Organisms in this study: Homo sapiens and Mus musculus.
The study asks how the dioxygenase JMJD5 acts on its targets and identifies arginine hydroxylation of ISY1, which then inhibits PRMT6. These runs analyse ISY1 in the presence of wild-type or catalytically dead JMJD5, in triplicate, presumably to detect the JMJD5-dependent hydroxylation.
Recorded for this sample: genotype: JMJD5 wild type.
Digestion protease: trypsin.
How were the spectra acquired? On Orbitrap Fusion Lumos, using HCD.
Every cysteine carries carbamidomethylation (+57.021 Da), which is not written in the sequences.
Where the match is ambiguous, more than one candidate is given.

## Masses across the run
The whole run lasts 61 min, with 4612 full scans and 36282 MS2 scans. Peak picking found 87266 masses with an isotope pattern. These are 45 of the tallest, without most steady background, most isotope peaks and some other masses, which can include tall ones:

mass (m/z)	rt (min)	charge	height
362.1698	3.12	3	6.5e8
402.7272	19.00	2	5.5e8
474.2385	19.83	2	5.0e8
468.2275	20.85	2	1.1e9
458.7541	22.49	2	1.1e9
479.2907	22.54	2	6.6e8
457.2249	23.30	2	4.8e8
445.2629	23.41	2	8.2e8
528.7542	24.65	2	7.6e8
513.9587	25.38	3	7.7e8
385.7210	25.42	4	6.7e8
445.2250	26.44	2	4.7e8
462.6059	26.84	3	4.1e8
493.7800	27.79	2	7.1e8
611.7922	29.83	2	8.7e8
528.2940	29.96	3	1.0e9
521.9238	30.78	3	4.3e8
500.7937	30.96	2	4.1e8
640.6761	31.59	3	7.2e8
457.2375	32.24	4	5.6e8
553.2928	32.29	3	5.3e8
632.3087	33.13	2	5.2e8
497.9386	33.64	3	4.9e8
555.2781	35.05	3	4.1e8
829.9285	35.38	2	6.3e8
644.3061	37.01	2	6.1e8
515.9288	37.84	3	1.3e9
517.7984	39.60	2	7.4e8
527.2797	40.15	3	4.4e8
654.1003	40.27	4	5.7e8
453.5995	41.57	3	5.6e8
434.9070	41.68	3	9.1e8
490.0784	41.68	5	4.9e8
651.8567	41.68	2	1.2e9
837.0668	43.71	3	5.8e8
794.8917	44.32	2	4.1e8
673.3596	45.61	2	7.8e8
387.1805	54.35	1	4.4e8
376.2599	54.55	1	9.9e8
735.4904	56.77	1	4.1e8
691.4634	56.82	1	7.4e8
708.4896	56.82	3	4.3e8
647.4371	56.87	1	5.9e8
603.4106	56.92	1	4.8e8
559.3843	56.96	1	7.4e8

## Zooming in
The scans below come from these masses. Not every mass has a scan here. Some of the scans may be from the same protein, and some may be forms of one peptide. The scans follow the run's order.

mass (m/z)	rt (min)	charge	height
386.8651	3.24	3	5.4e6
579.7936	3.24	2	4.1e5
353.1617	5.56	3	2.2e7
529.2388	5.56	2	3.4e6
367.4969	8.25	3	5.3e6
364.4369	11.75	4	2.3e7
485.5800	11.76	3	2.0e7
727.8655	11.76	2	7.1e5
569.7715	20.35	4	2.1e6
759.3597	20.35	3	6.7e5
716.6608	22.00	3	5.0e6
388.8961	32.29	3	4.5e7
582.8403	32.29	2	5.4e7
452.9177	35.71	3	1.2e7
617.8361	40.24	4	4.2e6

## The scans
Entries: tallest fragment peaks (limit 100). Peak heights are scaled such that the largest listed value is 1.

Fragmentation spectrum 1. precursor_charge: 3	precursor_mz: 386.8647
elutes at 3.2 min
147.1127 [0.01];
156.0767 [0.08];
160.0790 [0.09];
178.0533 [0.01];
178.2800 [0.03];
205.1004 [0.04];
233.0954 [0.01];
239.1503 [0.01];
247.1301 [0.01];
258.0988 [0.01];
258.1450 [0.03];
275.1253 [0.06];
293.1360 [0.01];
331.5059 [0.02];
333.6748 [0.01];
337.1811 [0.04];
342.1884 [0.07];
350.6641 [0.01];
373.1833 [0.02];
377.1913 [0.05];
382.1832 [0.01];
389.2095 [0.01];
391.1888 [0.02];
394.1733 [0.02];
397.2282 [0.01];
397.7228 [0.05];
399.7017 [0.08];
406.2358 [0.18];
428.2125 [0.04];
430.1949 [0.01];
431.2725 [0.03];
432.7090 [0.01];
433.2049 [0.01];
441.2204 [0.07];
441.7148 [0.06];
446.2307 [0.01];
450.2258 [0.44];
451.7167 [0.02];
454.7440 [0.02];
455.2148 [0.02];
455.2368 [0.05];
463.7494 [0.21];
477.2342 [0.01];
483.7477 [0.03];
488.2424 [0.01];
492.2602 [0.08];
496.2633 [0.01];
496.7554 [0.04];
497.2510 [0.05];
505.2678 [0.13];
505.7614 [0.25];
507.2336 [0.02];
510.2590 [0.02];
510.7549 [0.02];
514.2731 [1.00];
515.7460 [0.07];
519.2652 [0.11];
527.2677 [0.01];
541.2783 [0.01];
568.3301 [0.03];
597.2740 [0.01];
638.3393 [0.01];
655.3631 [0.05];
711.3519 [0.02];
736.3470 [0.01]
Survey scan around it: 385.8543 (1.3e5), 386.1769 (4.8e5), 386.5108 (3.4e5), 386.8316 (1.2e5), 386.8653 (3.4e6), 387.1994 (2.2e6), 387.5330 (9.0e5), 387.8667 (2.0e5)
Peak assignments: 147.11 (y1+), 431.27 (y3+), 568.33 (y4+), 655.36 (y5+), 406.24 (y6++), 463.75 (y7++), 514.27 (y8++), 233.10 (b2+), 258.15 (y2-NH3+), 638.34 (y5-NH3+), 397.23 (y6-H2O++), 397.72 (y6-NH3++), 454.74 (y7-H2O++), 455.24 (y7-NH3++), 505.27 (y8-H2O++), 505.76 (y8-NH3++), 205.10 (a2+), 373.18 (internal-TDR)
Best candidate: MTDRSHRQK
Confidence in the match: 99%
Alternatives: none

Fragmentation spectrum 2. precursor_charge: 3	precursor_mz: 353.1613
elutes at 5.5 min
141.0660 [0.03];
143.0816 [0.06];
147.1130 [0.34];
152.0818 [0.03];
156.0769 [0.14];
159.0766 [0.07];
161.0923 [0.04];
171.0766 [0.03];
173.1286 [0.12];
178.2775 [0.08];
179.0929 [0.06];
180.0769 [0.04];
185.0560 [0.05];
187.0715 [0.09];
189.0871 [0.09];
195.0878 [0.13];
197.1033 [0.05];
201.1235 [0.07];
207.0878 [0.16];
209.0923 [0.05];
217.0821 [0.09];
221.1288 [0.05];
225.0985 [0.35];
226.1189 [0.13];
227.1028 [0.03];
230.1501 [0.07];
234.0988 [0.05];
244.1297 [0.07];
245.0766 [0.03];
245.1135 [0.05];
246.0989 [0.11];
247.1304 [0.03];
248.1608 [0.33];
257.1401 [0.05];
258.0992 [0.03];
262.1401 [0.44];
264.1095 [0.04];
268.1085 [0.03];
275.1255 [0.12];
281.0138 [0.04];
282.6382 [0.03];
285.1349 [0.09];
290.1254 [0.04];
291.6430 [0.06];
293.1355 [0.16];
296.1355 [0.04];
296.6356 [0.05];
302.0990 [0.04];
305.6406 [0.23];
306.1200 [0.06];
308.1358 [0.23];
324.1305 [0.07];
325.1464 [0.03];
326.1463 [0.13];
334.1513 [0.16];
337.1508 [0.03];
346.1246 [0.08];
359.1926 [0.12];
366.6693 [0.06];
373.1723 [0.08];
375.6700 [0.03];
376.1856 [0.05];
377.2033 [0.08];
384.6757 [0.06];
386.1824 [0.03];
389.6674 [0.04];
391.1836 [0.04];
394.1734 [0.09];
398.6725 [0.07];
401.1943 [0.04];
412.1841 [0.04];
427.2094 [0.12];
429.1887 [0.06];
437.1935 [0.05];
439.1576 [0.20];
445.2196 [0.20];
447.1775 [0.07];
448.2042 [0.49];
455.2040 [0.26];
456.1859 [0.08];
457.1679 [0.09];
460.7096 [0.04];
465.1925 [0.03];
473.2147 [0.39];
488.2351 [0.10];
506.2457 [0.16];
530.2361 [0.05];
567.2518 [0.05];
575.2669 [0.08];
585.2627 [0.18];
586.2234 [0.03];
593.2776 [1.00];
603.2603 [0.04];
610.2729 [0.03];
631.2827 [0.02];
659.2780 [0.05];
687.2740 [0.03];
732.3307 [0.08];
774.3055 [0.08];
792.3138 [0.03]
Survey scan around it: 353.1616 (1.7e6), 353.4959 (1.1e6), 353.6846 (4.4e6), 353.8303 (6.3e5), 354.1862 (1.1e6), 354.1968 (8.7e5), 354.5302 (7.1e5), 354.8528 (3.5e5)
Peak assignments: 147.11 (y1+), 262.14 (y2+), 391.18 (y3+), 448.20 (y4+), 585.26 (y5+), 293.14 (y5++), 732.33 (y6+), 366.67 (y6++), 460.71 (y8++), 225.10 (b2+), 326.15 (b3+), 473.21 (b4+), 610.27 (b5+), 305.64 (b5++), 334.15 (b6++), 398.67 (b7++), 456.19 (b8++), 244.13 (y2-H2O+), 245.11 (y2-NH3+), 373.17 (y3-H2O+), 567.25 (y5-H2O+), 207.09 (b2-H2O+), 308.14 (b3-H2O+), 455.20 (b4-H2O+), 296.64 (b5-H2O++), 325.15 (b6-H2O++), 389.67 (b7-H2O++), 447.18 (b8-H2O++), 197.10 (a2+), 445.22 (a4+), 159.08 (internal-GE-CO), 161.09 (internal-ST-CO), 171.08 (internal-ST-H2O), 187.07 (internal-GE), 189.09 (internal-ST), 195.09 (internal-HG), 217.08 (internal-ED-CO), 245.08 (internal-ED), 257.14 (internal-FH-CO), 285.13 (internal-FH), 302.10 (internal-GED), 306.12 (internal-HGE-H2O), 324.13 (internal-HGE), 386.18 (internal-TFH), 439.16 (internal-HGED)
Best candidate: HSTFHGEDK
Confidence in the match: 99%
Alternatives: none

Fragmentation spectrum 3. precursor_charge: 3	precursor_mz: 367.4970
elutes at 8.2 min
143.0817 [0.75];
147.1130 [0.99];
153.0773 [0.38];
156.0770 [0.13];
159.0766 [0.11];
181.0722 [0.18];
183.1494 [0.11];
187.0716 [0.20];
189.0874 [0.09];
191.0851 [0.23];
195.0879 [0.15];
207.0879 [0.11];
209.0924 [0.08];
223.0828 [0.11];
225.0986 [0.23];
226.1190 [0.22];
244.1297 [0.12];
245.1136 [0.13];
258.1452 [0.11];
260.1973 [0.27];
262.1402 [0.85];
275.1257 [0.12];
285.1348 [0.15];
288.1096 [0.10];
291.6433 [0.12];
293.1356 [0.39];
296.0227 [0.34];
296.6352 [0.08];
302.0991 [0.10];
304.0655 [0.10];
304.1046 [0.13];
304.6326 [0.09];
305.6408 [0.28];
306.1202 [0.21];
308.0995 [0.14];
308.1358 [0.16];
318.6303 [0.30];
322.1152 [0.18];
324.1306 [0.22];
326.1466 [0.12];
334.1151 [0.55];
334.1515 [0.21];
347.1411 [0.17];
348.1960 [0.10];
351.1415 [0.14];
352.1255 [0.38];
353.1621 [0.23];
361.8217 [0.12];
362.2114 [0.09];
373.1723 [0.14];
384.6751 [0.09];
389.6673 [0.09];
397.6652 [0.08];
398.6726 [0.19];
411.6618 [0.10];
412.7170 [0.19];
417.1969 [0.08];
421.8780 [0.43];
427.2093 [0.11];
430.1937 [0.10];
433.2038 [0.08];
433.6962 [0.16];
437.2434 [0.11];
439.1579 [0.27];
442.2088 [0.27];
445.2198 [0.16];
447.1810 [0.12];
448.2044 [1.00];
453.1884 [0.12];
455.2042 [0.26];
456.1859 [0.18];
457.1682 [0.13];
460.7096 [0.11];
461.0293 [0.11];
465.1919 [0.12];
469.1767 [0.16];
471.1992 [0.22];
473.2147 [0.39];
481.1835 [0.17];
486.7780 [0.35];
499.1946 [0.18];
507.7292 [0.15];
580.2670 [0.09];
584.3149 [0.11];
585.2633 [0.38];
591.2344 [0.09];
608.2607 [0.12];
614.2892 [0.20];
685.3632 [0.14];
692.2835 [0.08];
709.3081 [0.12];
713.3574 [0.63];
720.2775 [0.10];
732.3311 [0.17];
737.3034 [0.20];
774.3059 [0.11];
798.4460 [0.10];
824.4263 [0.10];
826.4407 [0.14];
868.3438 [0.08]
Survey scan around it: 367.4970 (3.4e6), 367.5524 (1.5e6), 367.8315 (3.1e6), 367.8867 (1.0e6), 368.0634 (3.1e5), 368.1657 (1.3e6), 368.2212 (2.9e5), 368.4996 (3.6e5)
Against scan 2, this peptide measures about 43.01 Da heavier. Recurring here: scan 2's y1+, y2+, y4+, y5+, y5++, y6+ and y8++.
Peak assignments: 147.11 (y1+), 262.14 (y2+), 448.20 (y4+), 585.26 (y5+), 293.14 (y5++), 732.33 (y6+), 417.20 (y7++), 460.71 (y8++), 181.07 (b1+), 244.13 (y2-H2O+), 245.11 (y2-NH3+), 373.17 (y3-H2O+), 430.19 (y4-H2O+), 351.14 (b3-H2O+), 153.08 (a1+), 361.82 (parent-NH3+++), 302.10 (internal-GED), 306.12 (internal-HGE-H2O), 324.13 (internal-HGE), 439.16 (internal-HGED), 471.20 (internal-FHGE), 473.21 (internal-STFH)
Best candidate: [+43.0058]-HSTFHGEDK
Confidence in the match: 80%
Alternatives: none

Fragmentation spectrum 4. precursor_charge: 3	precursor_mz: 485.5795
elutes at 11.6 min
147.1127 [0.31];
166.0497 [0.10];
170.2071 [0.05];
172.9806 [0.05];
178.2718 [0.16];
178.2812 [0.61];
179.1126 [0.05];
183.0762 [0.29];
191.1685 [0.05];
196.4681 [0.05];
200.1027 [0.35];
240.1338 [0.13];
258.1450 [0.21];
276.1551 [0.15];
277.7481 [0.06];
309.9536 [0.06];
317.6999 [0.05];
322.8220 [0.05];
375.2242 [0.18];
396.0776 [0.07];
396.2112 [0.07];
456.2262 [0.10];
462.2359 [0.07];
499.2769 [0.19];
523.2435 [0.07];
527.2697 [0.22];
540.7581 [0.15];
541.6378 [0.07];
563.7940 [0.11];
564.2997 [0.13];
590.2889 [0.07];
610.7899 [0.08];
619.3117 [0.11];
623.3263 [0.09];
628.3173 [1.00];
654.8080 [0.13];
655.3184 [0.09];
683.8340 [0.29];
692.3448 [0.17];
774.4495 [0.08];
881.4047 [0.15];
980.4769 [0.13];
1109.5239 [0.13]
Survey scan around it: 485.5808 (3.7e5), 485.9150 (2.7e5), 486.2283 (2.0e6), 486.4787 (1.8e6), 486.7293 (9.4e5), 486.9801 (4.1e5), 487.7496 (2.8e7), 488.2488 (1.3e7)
Peak assignments: 147.11 (y1+), 276.16 (y2+), 375.22 (y3+), 499.28 (y8++), 563.79 (y9++), 628.32 (y10++), 692.34 (y11++), 200.10 (b2+), 540.76 (b9++), 590.29 (b10++), 654.81 (b11++), 258.15 (y2-H2O+), 179.11 (y3-H2O++), 619.31 (y10-H2O++), 683.83 (y11-NH3++), 183.08 (b2-NH3+), 564.30 (y9++ M+1)
Best candidate: AQEEHRTVEVEK
Confidence in the match: 99%
Alternatives: none

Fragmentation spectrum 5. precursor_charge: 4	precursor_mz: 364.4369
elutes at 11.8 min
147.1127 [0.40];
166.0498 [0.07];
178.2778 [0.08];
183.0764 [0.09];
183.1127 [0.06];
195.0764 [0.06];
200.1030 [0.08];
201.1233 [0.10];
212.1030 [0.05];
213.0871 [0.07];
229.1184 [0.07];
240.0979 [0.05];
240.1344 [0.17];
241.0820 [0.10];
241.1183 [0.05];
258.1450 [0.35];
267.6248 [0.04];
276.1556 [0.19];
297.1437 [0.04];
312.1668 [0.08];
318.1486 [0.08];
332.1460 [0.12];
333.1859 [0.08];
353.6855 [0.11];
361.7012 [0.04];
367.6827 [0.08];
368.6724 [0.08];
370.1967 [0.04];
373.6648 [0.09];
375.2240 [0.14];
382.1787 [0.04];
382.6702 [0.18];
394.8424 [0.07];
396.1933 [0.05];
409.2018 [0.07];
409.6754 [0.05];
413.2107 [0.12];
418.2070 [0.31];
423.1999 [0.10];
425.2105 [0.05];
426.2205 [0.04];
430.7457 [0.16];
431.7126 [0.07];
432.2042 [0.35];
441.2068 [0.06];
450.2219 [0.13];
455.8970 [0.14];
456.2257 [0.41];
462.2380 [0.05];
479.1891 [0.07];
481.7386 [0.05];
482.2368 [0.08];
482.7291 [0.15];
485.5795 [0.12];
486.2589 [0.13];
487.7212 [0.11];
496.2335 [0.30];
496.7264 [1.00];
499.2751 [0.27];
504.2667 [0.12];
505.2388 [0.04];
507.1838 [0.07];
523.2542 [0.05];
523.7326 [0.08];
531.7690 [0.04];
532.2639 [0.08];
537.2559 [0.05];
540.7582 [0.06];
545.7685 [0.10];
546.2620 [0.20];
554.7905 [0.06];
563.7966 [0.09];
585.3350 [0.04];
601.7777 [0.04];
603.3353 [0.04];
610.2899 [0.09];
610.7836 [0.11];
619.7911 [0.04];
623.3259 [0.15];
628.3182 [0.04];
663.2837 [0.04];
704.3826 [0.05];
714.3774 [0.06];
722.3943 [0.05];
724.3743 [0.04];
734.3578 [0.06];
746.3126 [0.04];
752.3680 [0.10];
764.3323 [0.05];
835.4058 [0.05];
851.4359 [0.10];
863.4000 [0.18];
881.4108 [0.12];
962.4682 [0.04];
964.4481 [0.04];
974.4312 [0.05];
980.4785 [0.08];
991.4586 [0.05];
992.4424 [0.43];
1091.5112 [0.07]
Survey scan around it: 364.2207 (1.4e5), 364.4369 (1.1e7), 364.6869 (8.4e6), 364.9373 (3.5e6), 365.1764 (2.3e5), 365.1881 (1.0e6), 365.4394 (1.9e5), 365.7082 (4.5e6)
Same neutral mass as scan 4, in a different charge state and at about the same time. The peaks in common include scan 4's b2+, b9++, y1+, y2+, y3+, y8++, y9++ and y10++.
Peak assignments: 147.11 (y1+), 276.16 (y2+), 375.22 (y3+), 504.27 (y4+), 603.34 (y5+), 704.38 (y6+), 430.75 (y7++), 499.28 (y8++), 333.19 (y8+++), 563.80 (y9++), 628.32 (y10++), 200.10 (b2+), 540.76 (b9++), 258.15 (y2-H2O+), 486.26 (y4-H2O+), 554.79 (y9-H2O++), 183.08 (b2-NH3+), 485.58 (parent+++)
Best candidate: AQEEHRTVEVEK
Confidence in the match: 99%
Alternatives: none

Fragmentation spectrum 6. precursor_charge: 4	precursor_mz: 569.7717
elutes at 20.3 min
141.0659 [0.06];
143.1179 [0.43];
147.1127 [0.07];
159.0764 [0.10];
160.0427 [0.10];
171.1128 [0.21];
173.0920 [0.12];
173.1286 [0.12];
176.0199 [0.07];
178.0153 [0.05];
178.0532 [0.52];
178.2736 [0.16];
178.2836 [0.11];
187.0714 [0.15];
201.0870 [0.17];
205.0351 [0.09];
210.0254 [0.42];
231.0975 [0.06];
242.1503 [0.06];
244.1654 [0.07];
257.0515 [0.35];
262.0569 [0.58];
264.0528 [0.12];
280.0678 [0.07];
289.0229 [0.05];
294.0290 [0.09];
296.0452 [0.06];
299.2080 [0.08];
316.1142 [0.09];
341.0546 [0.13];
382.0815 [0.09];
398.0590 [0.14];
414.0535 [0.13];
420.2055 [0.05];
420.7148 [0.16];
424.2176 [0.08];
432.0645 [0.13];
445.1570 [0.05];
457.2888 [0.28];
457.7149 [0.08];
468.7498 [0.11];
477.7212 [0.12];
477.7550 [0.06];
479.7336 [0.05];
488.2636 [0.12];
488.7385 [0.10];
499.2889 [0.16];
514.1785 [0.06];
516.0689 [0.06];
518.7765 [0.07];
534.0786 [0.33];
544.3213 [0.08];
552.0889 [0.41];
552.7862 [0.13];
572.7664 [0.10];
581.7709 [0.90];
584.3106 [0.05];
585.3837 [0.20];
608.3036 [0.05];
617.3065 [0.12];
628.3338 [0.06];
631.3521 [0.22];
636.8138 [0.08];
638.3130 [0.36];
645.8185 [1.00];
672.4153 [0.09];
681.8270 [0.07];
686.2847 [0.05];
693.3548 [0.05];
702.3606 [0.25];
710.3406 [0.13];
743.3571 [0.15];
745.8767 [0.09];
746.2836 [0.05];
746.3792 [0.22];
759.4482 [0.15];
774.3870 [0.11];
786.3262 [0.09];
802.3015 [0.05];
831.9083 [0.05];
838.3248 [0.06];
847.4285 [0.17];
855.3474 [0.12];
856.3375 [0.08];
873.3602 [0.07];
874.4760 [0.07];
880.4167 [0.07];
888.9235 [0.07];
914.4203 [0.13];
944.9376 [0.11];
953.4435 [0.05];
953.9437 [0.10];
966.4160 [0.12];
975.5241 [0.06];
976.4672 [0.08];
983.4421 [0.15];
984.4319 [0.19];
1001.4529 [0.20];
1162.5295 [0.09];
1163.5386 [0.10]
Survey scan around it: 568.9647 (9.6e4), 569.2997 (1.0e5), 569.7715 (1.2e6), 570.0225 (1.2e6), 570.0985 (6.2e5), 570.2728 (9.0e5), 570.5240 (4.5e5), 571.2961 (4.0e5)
Peak assignments: 147.11 (y1+), 457.29 (y4+), 544.32 (y5+), 631.35 (y6+), 746.38 (y7+), 847.43 (y8+), 424.22 (y8++), 976.47 (y9+), 488.74 (y9++), 1162.53 (y11+), 581.77 (y11++), 638.31 (y12++), 681.83 (y13++), 710.34 (y14++), 299.21 (b3+), 499.29 (b5+), 628.33 (b6+), 743.36 (b7+), 914.42 (b9+), 457.71 (b9++), 1001.45 (b10+), 479.73 (y9-H2O++), 572.77 (y11-H2O++), 983.44 (b10-H2O+), 984.43 (b10-NH3+), 242.15 (internal-AVA), 316.11 (internal-GEE), 445.16 (internal-AEED), 1163.54 (y11+ M+1)
Best candidate: KAVAEEDNGSIGEETDSSPGRK
Confidence in the match: 99%
Alternatives: none

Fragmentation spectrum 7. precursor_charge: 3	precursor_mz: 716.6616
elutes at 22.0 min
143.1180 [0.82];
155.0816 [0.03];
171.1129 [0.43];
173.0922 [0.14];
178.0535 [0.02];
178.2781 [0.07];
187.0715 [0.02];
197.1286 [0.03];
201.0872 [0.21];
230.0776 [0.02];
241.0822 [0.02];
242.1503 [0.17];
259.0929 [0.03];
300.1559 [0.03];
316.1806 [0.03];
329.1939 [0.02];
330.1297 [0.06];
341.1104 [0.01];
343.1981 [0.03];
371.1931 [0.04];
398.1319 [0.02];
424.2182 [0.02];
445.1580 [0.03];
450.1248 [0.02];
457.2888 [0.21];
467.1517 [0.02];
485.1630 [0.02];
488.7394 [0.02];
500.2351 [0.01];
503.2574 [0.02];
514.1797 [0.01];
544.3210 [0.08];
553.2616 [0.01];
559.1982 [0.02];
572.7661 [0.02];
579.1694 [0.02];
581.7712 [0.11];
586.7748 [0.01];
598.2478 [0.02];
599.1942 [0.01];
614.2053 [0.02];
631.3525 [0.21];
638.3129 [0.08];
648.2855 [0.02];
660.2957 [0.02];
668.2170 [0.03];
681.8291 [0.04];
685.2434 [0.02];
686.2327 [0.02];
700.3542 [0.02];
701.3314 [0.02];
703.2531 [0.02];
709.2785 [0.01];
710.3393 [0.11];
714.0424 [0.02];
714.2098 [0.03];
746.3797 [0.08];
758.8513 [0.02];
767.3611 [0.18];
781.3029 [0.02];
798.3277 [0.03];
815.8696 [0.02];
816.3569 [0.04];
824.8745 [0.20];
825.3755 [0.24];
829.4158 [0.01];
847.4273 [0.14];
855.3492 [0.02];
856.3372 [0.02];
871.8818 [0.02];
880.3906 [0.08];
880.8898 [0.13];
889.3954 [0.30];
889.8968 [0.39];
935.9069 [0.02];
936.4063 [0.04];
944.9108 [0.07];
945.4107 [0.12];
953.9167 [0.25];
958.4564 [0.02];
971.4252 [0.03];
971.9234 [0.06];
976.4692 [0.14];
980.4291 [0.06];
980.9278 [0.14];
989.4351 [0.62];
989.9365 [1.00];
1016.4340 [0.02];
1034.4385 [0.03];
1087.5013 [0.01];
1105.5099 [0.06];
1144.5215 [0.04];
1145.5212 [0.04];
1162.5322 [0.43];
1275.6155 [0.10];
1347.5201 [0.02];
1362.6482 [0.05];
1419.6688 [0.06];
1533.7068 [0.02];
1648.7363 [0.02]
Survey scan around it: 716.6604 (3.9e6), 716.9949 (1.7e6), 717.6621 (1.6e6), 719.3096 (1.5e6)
Compared with scan 6, this peptide measures about 128.09 Da lighter. Recurring here: that scan's y8++, y9+, y9++, y11+, y11++, y12++, y13++ and y14++. Shifted by that mass: scan 6's b3+ to 171.11 (b2+ here), b5+ to 371.19 (b4+ here), b6+ to 500.24 (b5+ here).
Peak assignments: 457.29 (y4+), 544.32 (y5+), 631.35 (y6+), 316.18 (y6++), 746.38 (y7+), 847.43 (y8+), 424.22 (y8++), 976.47 (y9+), 488.74 (y9++), 1105.51 (y10+), 553.26 (y10++), 1162.53 (y11+), 581.77 (y11++), 1275.62 (y12+), 638.31 (y12++), 1362.65 (y13+), 681.83 (y13++), 1419.67 (y14+), 710.34 (y14++), 1533.71 (y15+), 767.36 (y15++), 1648.74 (y16+), 824.87 (y16++), 889.40 (y17++), 953.92 (y18++), 989.44 (y19++), 171.11 (b2+), 242.15 (b3+), 371.19 (b4+), 500.24 (b5+), 829.42 (y8-H2O+), 958.46 (y9-H2O+), 1087.50 (y10-H2O+), 1144.52 (y11-H2O+), 572.77 (y11-H2O++), 701.33 (y14-H2O++), 758.85 (y15-NH3++), 815.87 (y16-H2O++), 816.36 (y16-NH3++), 880.39 (y17-H2O++), 880.89 (y17-NH3++), 944.91 (y18-H2O++), 945.41 (y18-NH3++), 980.43 (y19-H2O++), 980.93 (y19-NH3++), 855.35 (b9-H2O+), 856.34 (b9-NH3+), 143.12 (a2+), 343.20 (a4+), 155.08 (internal-PG), 173.09 (internal-AE-CO), 187.07 (internal-GE), 201.09 (internal-AE), 230.08 (internal-DN), 241.08 (internal-EE-H2O), 259.09 (internal-EE), 300.16 (internal-VAE), 330.13 (internal-AEE), 445.16 (internal-AEED), 825.38 (y16++ M+1), 889.90 (y17++ M+1), 989.94 (y19++ M+1), 1145.52 (y11-H2O+ M+1)
Best candidate: AVAEEDNGSIGEETDSSPGRK
Confidence in the match: 99%
Alternatives: none

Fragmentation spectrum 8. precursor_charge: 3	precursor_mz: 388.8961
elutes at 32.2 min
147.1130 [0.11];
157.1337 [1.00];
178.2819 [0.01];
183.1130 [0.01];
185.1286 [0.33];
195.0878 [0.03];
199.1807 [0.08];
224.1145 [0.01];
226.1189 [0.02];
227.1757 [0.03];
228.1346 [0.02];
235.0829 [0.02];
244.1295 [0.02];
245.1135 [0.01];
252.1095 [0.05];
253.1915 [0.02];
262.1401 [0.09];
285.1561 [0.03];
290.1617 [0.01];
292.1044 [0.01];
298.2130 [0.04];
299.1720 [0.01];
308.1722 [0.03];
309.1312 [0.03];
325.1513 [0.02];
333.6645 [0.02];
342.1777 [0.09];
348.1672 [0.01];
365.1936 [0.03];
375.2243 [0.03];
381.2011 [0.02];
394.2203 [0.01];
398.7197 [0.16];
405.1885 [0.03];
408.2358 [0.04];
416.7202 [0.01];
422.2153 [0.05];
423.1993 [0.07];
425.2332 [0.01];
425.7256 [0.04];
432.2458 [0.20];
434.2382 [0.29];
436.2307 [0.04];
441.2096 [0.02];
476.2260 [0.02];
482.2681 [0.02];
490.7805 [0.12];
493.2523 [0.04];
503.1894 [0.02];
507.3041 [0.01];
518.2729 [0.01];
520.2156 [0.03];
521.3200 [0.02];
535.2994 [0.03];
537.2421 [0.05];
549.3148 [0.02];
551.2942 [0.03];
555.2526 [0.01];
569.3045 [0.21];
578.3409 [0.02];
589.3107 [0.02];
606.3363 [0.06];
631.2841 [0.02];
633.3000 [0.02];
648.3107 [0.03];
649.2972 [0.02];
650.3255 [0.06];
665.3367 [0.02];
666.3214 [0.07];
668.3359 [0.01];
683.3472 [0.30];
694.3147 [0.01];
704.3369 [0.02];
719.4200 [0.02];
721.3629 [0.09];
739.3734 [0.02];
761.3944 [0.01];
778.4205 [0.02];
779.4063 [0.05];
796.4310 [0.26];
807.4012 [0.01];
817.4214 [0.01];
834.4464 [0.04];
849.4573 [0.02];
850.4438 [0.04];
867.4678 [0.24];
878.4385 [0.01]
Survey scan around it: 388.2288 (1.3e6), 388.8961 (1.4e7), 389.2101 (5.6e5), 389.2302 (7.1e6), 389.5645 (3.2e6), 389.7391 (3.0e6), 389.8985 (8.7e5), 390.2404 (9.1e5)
Peak assignments: 147.11 (y1+), 262.14 (y2+), 375.22 (y3+), 432.25 (y4+), 569.30 (y5+), 285.16 (y5++), 683.35 (y6+), 342.18 (y6++), 796.43 (y7+), 398.72 (y7++), 867.47 (y8+), 434.24 (y8++), 490.78 (y9++), 185.13 (b2+), 298.21 (b3+), 244.13 (y2-H2O+), 245.11 (y2-NH3+), 551.29 (y5-H2O+), 665.34 (y6-H2O+), 666.32 (y6-NH3+), 333.66 (y6-NH3++), 778.42 (y7-H2O+), 779.41 (y7-NH3+), 849.46 (y8-H2O+), 850.44 (y8-NH3+), 425.23 (y8-H2O++), 425.73 (y8-NH3++), 482.27 (y9-NH3++), 157.13 (a2+), 195.09 (internal-HG), 199.18 (internal-LL-CO), 224.11 (internal-NH-CO), 227.18 (internal-LL), 228.13 (internal-LN), 252.11 (internal-NH), 299.17 (internal-ALN), 308.17 (internal-HGL), 309.13 (internal-NHG), 365.19 (internal-LNH), 422.22 (internal-LNHG), 423.20 (internal-HGLD), 436.23 (internal-ALNH)
Best candidate: ALLALNHGLDK
Confidence in the match: 99%
Alternatives: none

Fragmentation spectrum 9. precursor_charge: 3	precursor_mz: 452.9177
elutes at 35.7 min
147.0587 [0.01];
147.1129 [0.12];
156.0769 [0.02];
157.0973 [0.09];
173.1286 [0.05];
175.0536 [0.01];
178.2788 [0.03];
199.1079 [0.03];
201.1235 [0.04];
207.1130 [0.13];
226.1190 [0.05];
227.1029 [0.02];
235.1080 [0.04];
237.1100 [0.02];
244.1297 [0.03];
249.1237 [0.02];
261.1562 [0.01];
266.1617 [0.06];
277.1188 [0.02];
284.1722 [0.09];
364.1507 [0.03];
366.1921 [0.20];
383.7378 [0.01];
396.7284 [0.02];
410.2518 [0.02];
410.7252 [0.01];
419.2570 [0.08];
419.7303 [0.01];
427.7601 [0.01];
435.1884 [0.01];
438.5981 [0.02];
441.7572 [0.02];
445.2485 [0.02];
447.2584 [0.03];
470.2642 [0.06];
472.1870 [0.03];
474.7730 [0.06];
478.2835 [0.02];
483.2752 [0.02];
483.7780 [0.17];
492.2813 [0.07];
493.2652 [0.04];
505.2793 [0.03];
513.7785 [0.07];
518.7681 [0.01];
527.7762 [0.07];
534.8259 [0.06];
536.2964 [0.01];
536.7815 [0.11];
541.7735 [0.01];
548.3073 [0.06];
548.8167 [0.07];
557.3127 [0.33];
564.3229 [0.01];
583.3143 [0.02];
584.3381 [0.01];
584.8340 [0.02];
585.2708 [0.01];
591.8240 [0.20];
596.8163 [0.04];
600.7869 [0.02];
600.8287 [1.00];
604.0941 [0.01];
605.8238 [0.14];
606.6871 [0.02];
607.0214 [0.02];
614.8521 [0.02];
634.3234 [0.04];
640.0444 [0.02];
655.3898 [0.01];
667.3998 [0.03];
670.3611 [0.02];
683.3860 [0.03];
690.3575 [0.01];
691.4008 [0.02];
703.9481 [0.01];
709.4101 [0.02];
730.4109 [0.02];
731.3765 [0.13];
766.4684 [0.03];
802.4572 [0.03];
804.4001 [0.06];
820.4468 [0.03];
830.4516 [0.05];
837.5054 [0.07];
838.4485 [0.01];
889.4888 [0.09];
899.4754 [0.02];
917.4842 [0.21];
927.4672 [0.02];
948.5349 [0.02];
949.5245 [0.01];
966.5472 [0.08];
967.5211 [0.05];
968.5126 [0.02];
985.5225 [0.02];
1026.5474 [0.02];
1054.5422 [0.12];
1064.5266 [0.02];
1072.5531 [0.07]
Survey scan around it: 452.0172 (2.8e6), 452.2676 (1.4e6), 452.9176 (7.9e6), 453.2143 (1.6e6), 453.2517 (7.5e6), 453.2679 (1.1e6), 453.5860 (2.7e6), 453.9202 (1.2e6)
Peak assignments: 147.11 (y1+), 284.17 (y2+), 667.40 (y5+), 766.47 (y6+), 383.74 (y6++), 837.51 (y7+), 419.26 (y7++), 966.55 (y8+), 483.78 (y8++), 557.31 (y9++), 600.83 (y10++), 157.10 (b1+), 244.13 (b2+), 605.82 (b10++), 266.16 (y2-H2O+), 948.53 (y8-H2O+), 949.52 (y8-NH3+), 474.77 (y8-H2O++), 548.31 (y9-H2O++), 591.82 (y10-H2O++), 226.12 (b2-H2O+), 596.82 (b10-H2O++), 207.11 (internal-SF-CO), 235.11 (internal-SF), 249.12 (internal-FE-CO), 277.12 (internal-FE), 364.15 (internal-SFE), 435.19 (internal-SFEA)
Best candidate: [+43.0058]-LSFEAVRNIHK
Confidence in the match: 90%
Alternatives: none

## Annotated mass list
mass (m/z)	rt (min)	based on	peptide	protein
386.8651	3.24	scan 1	MTDRSHRQK	STIM1
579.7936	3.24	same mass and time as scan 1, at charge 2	MTDRSHRQK	STIM1
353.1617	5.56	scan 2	HSTFHGEDK	STIM1
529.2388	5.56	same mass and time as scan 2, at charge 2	HSTFHGEDK	STIM1
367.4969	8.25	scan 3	[+43.0058]-HSTFHGEDK (uncertain)	STIM1, if the peptide is right
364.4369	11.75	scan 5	AQEEHRTVEVEK	STIM1
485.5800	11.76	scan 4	AQEEHRTVEVEK	STIM1
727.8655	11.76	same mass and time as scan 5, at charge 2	AQEEHRTVEVEK	STIM1
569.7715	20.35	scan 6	KAVAEEDNGSIGEETDSSPGRK	STIM1
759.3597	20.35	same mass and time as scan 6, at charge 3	KAVAEEDNGSIGEETDSSPGRK	STIM1
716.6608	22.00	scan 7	AVAEEDNGSIGEETDSSPGRK	STIM1
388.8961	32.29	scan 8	ALLALNHGLDK	STIM1
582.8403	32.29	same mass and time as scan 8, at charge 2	ALLALNHGLDK	STIM1
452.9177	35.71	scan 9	[+43.0058]-LSFEAVRNIHK	STIM1
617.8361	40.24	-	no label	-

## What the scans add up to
- Scans 1, 2, 4, 5, 6, 7, 8 and 9: 7 peptides of Stromal interaction molecule 1 (STIM1, Q13586). These scans cover residues 63-73, 105-113, 181-189, 268-279, 582-592 and 651-672 of its 685 residues. Scan 3 may belong here too.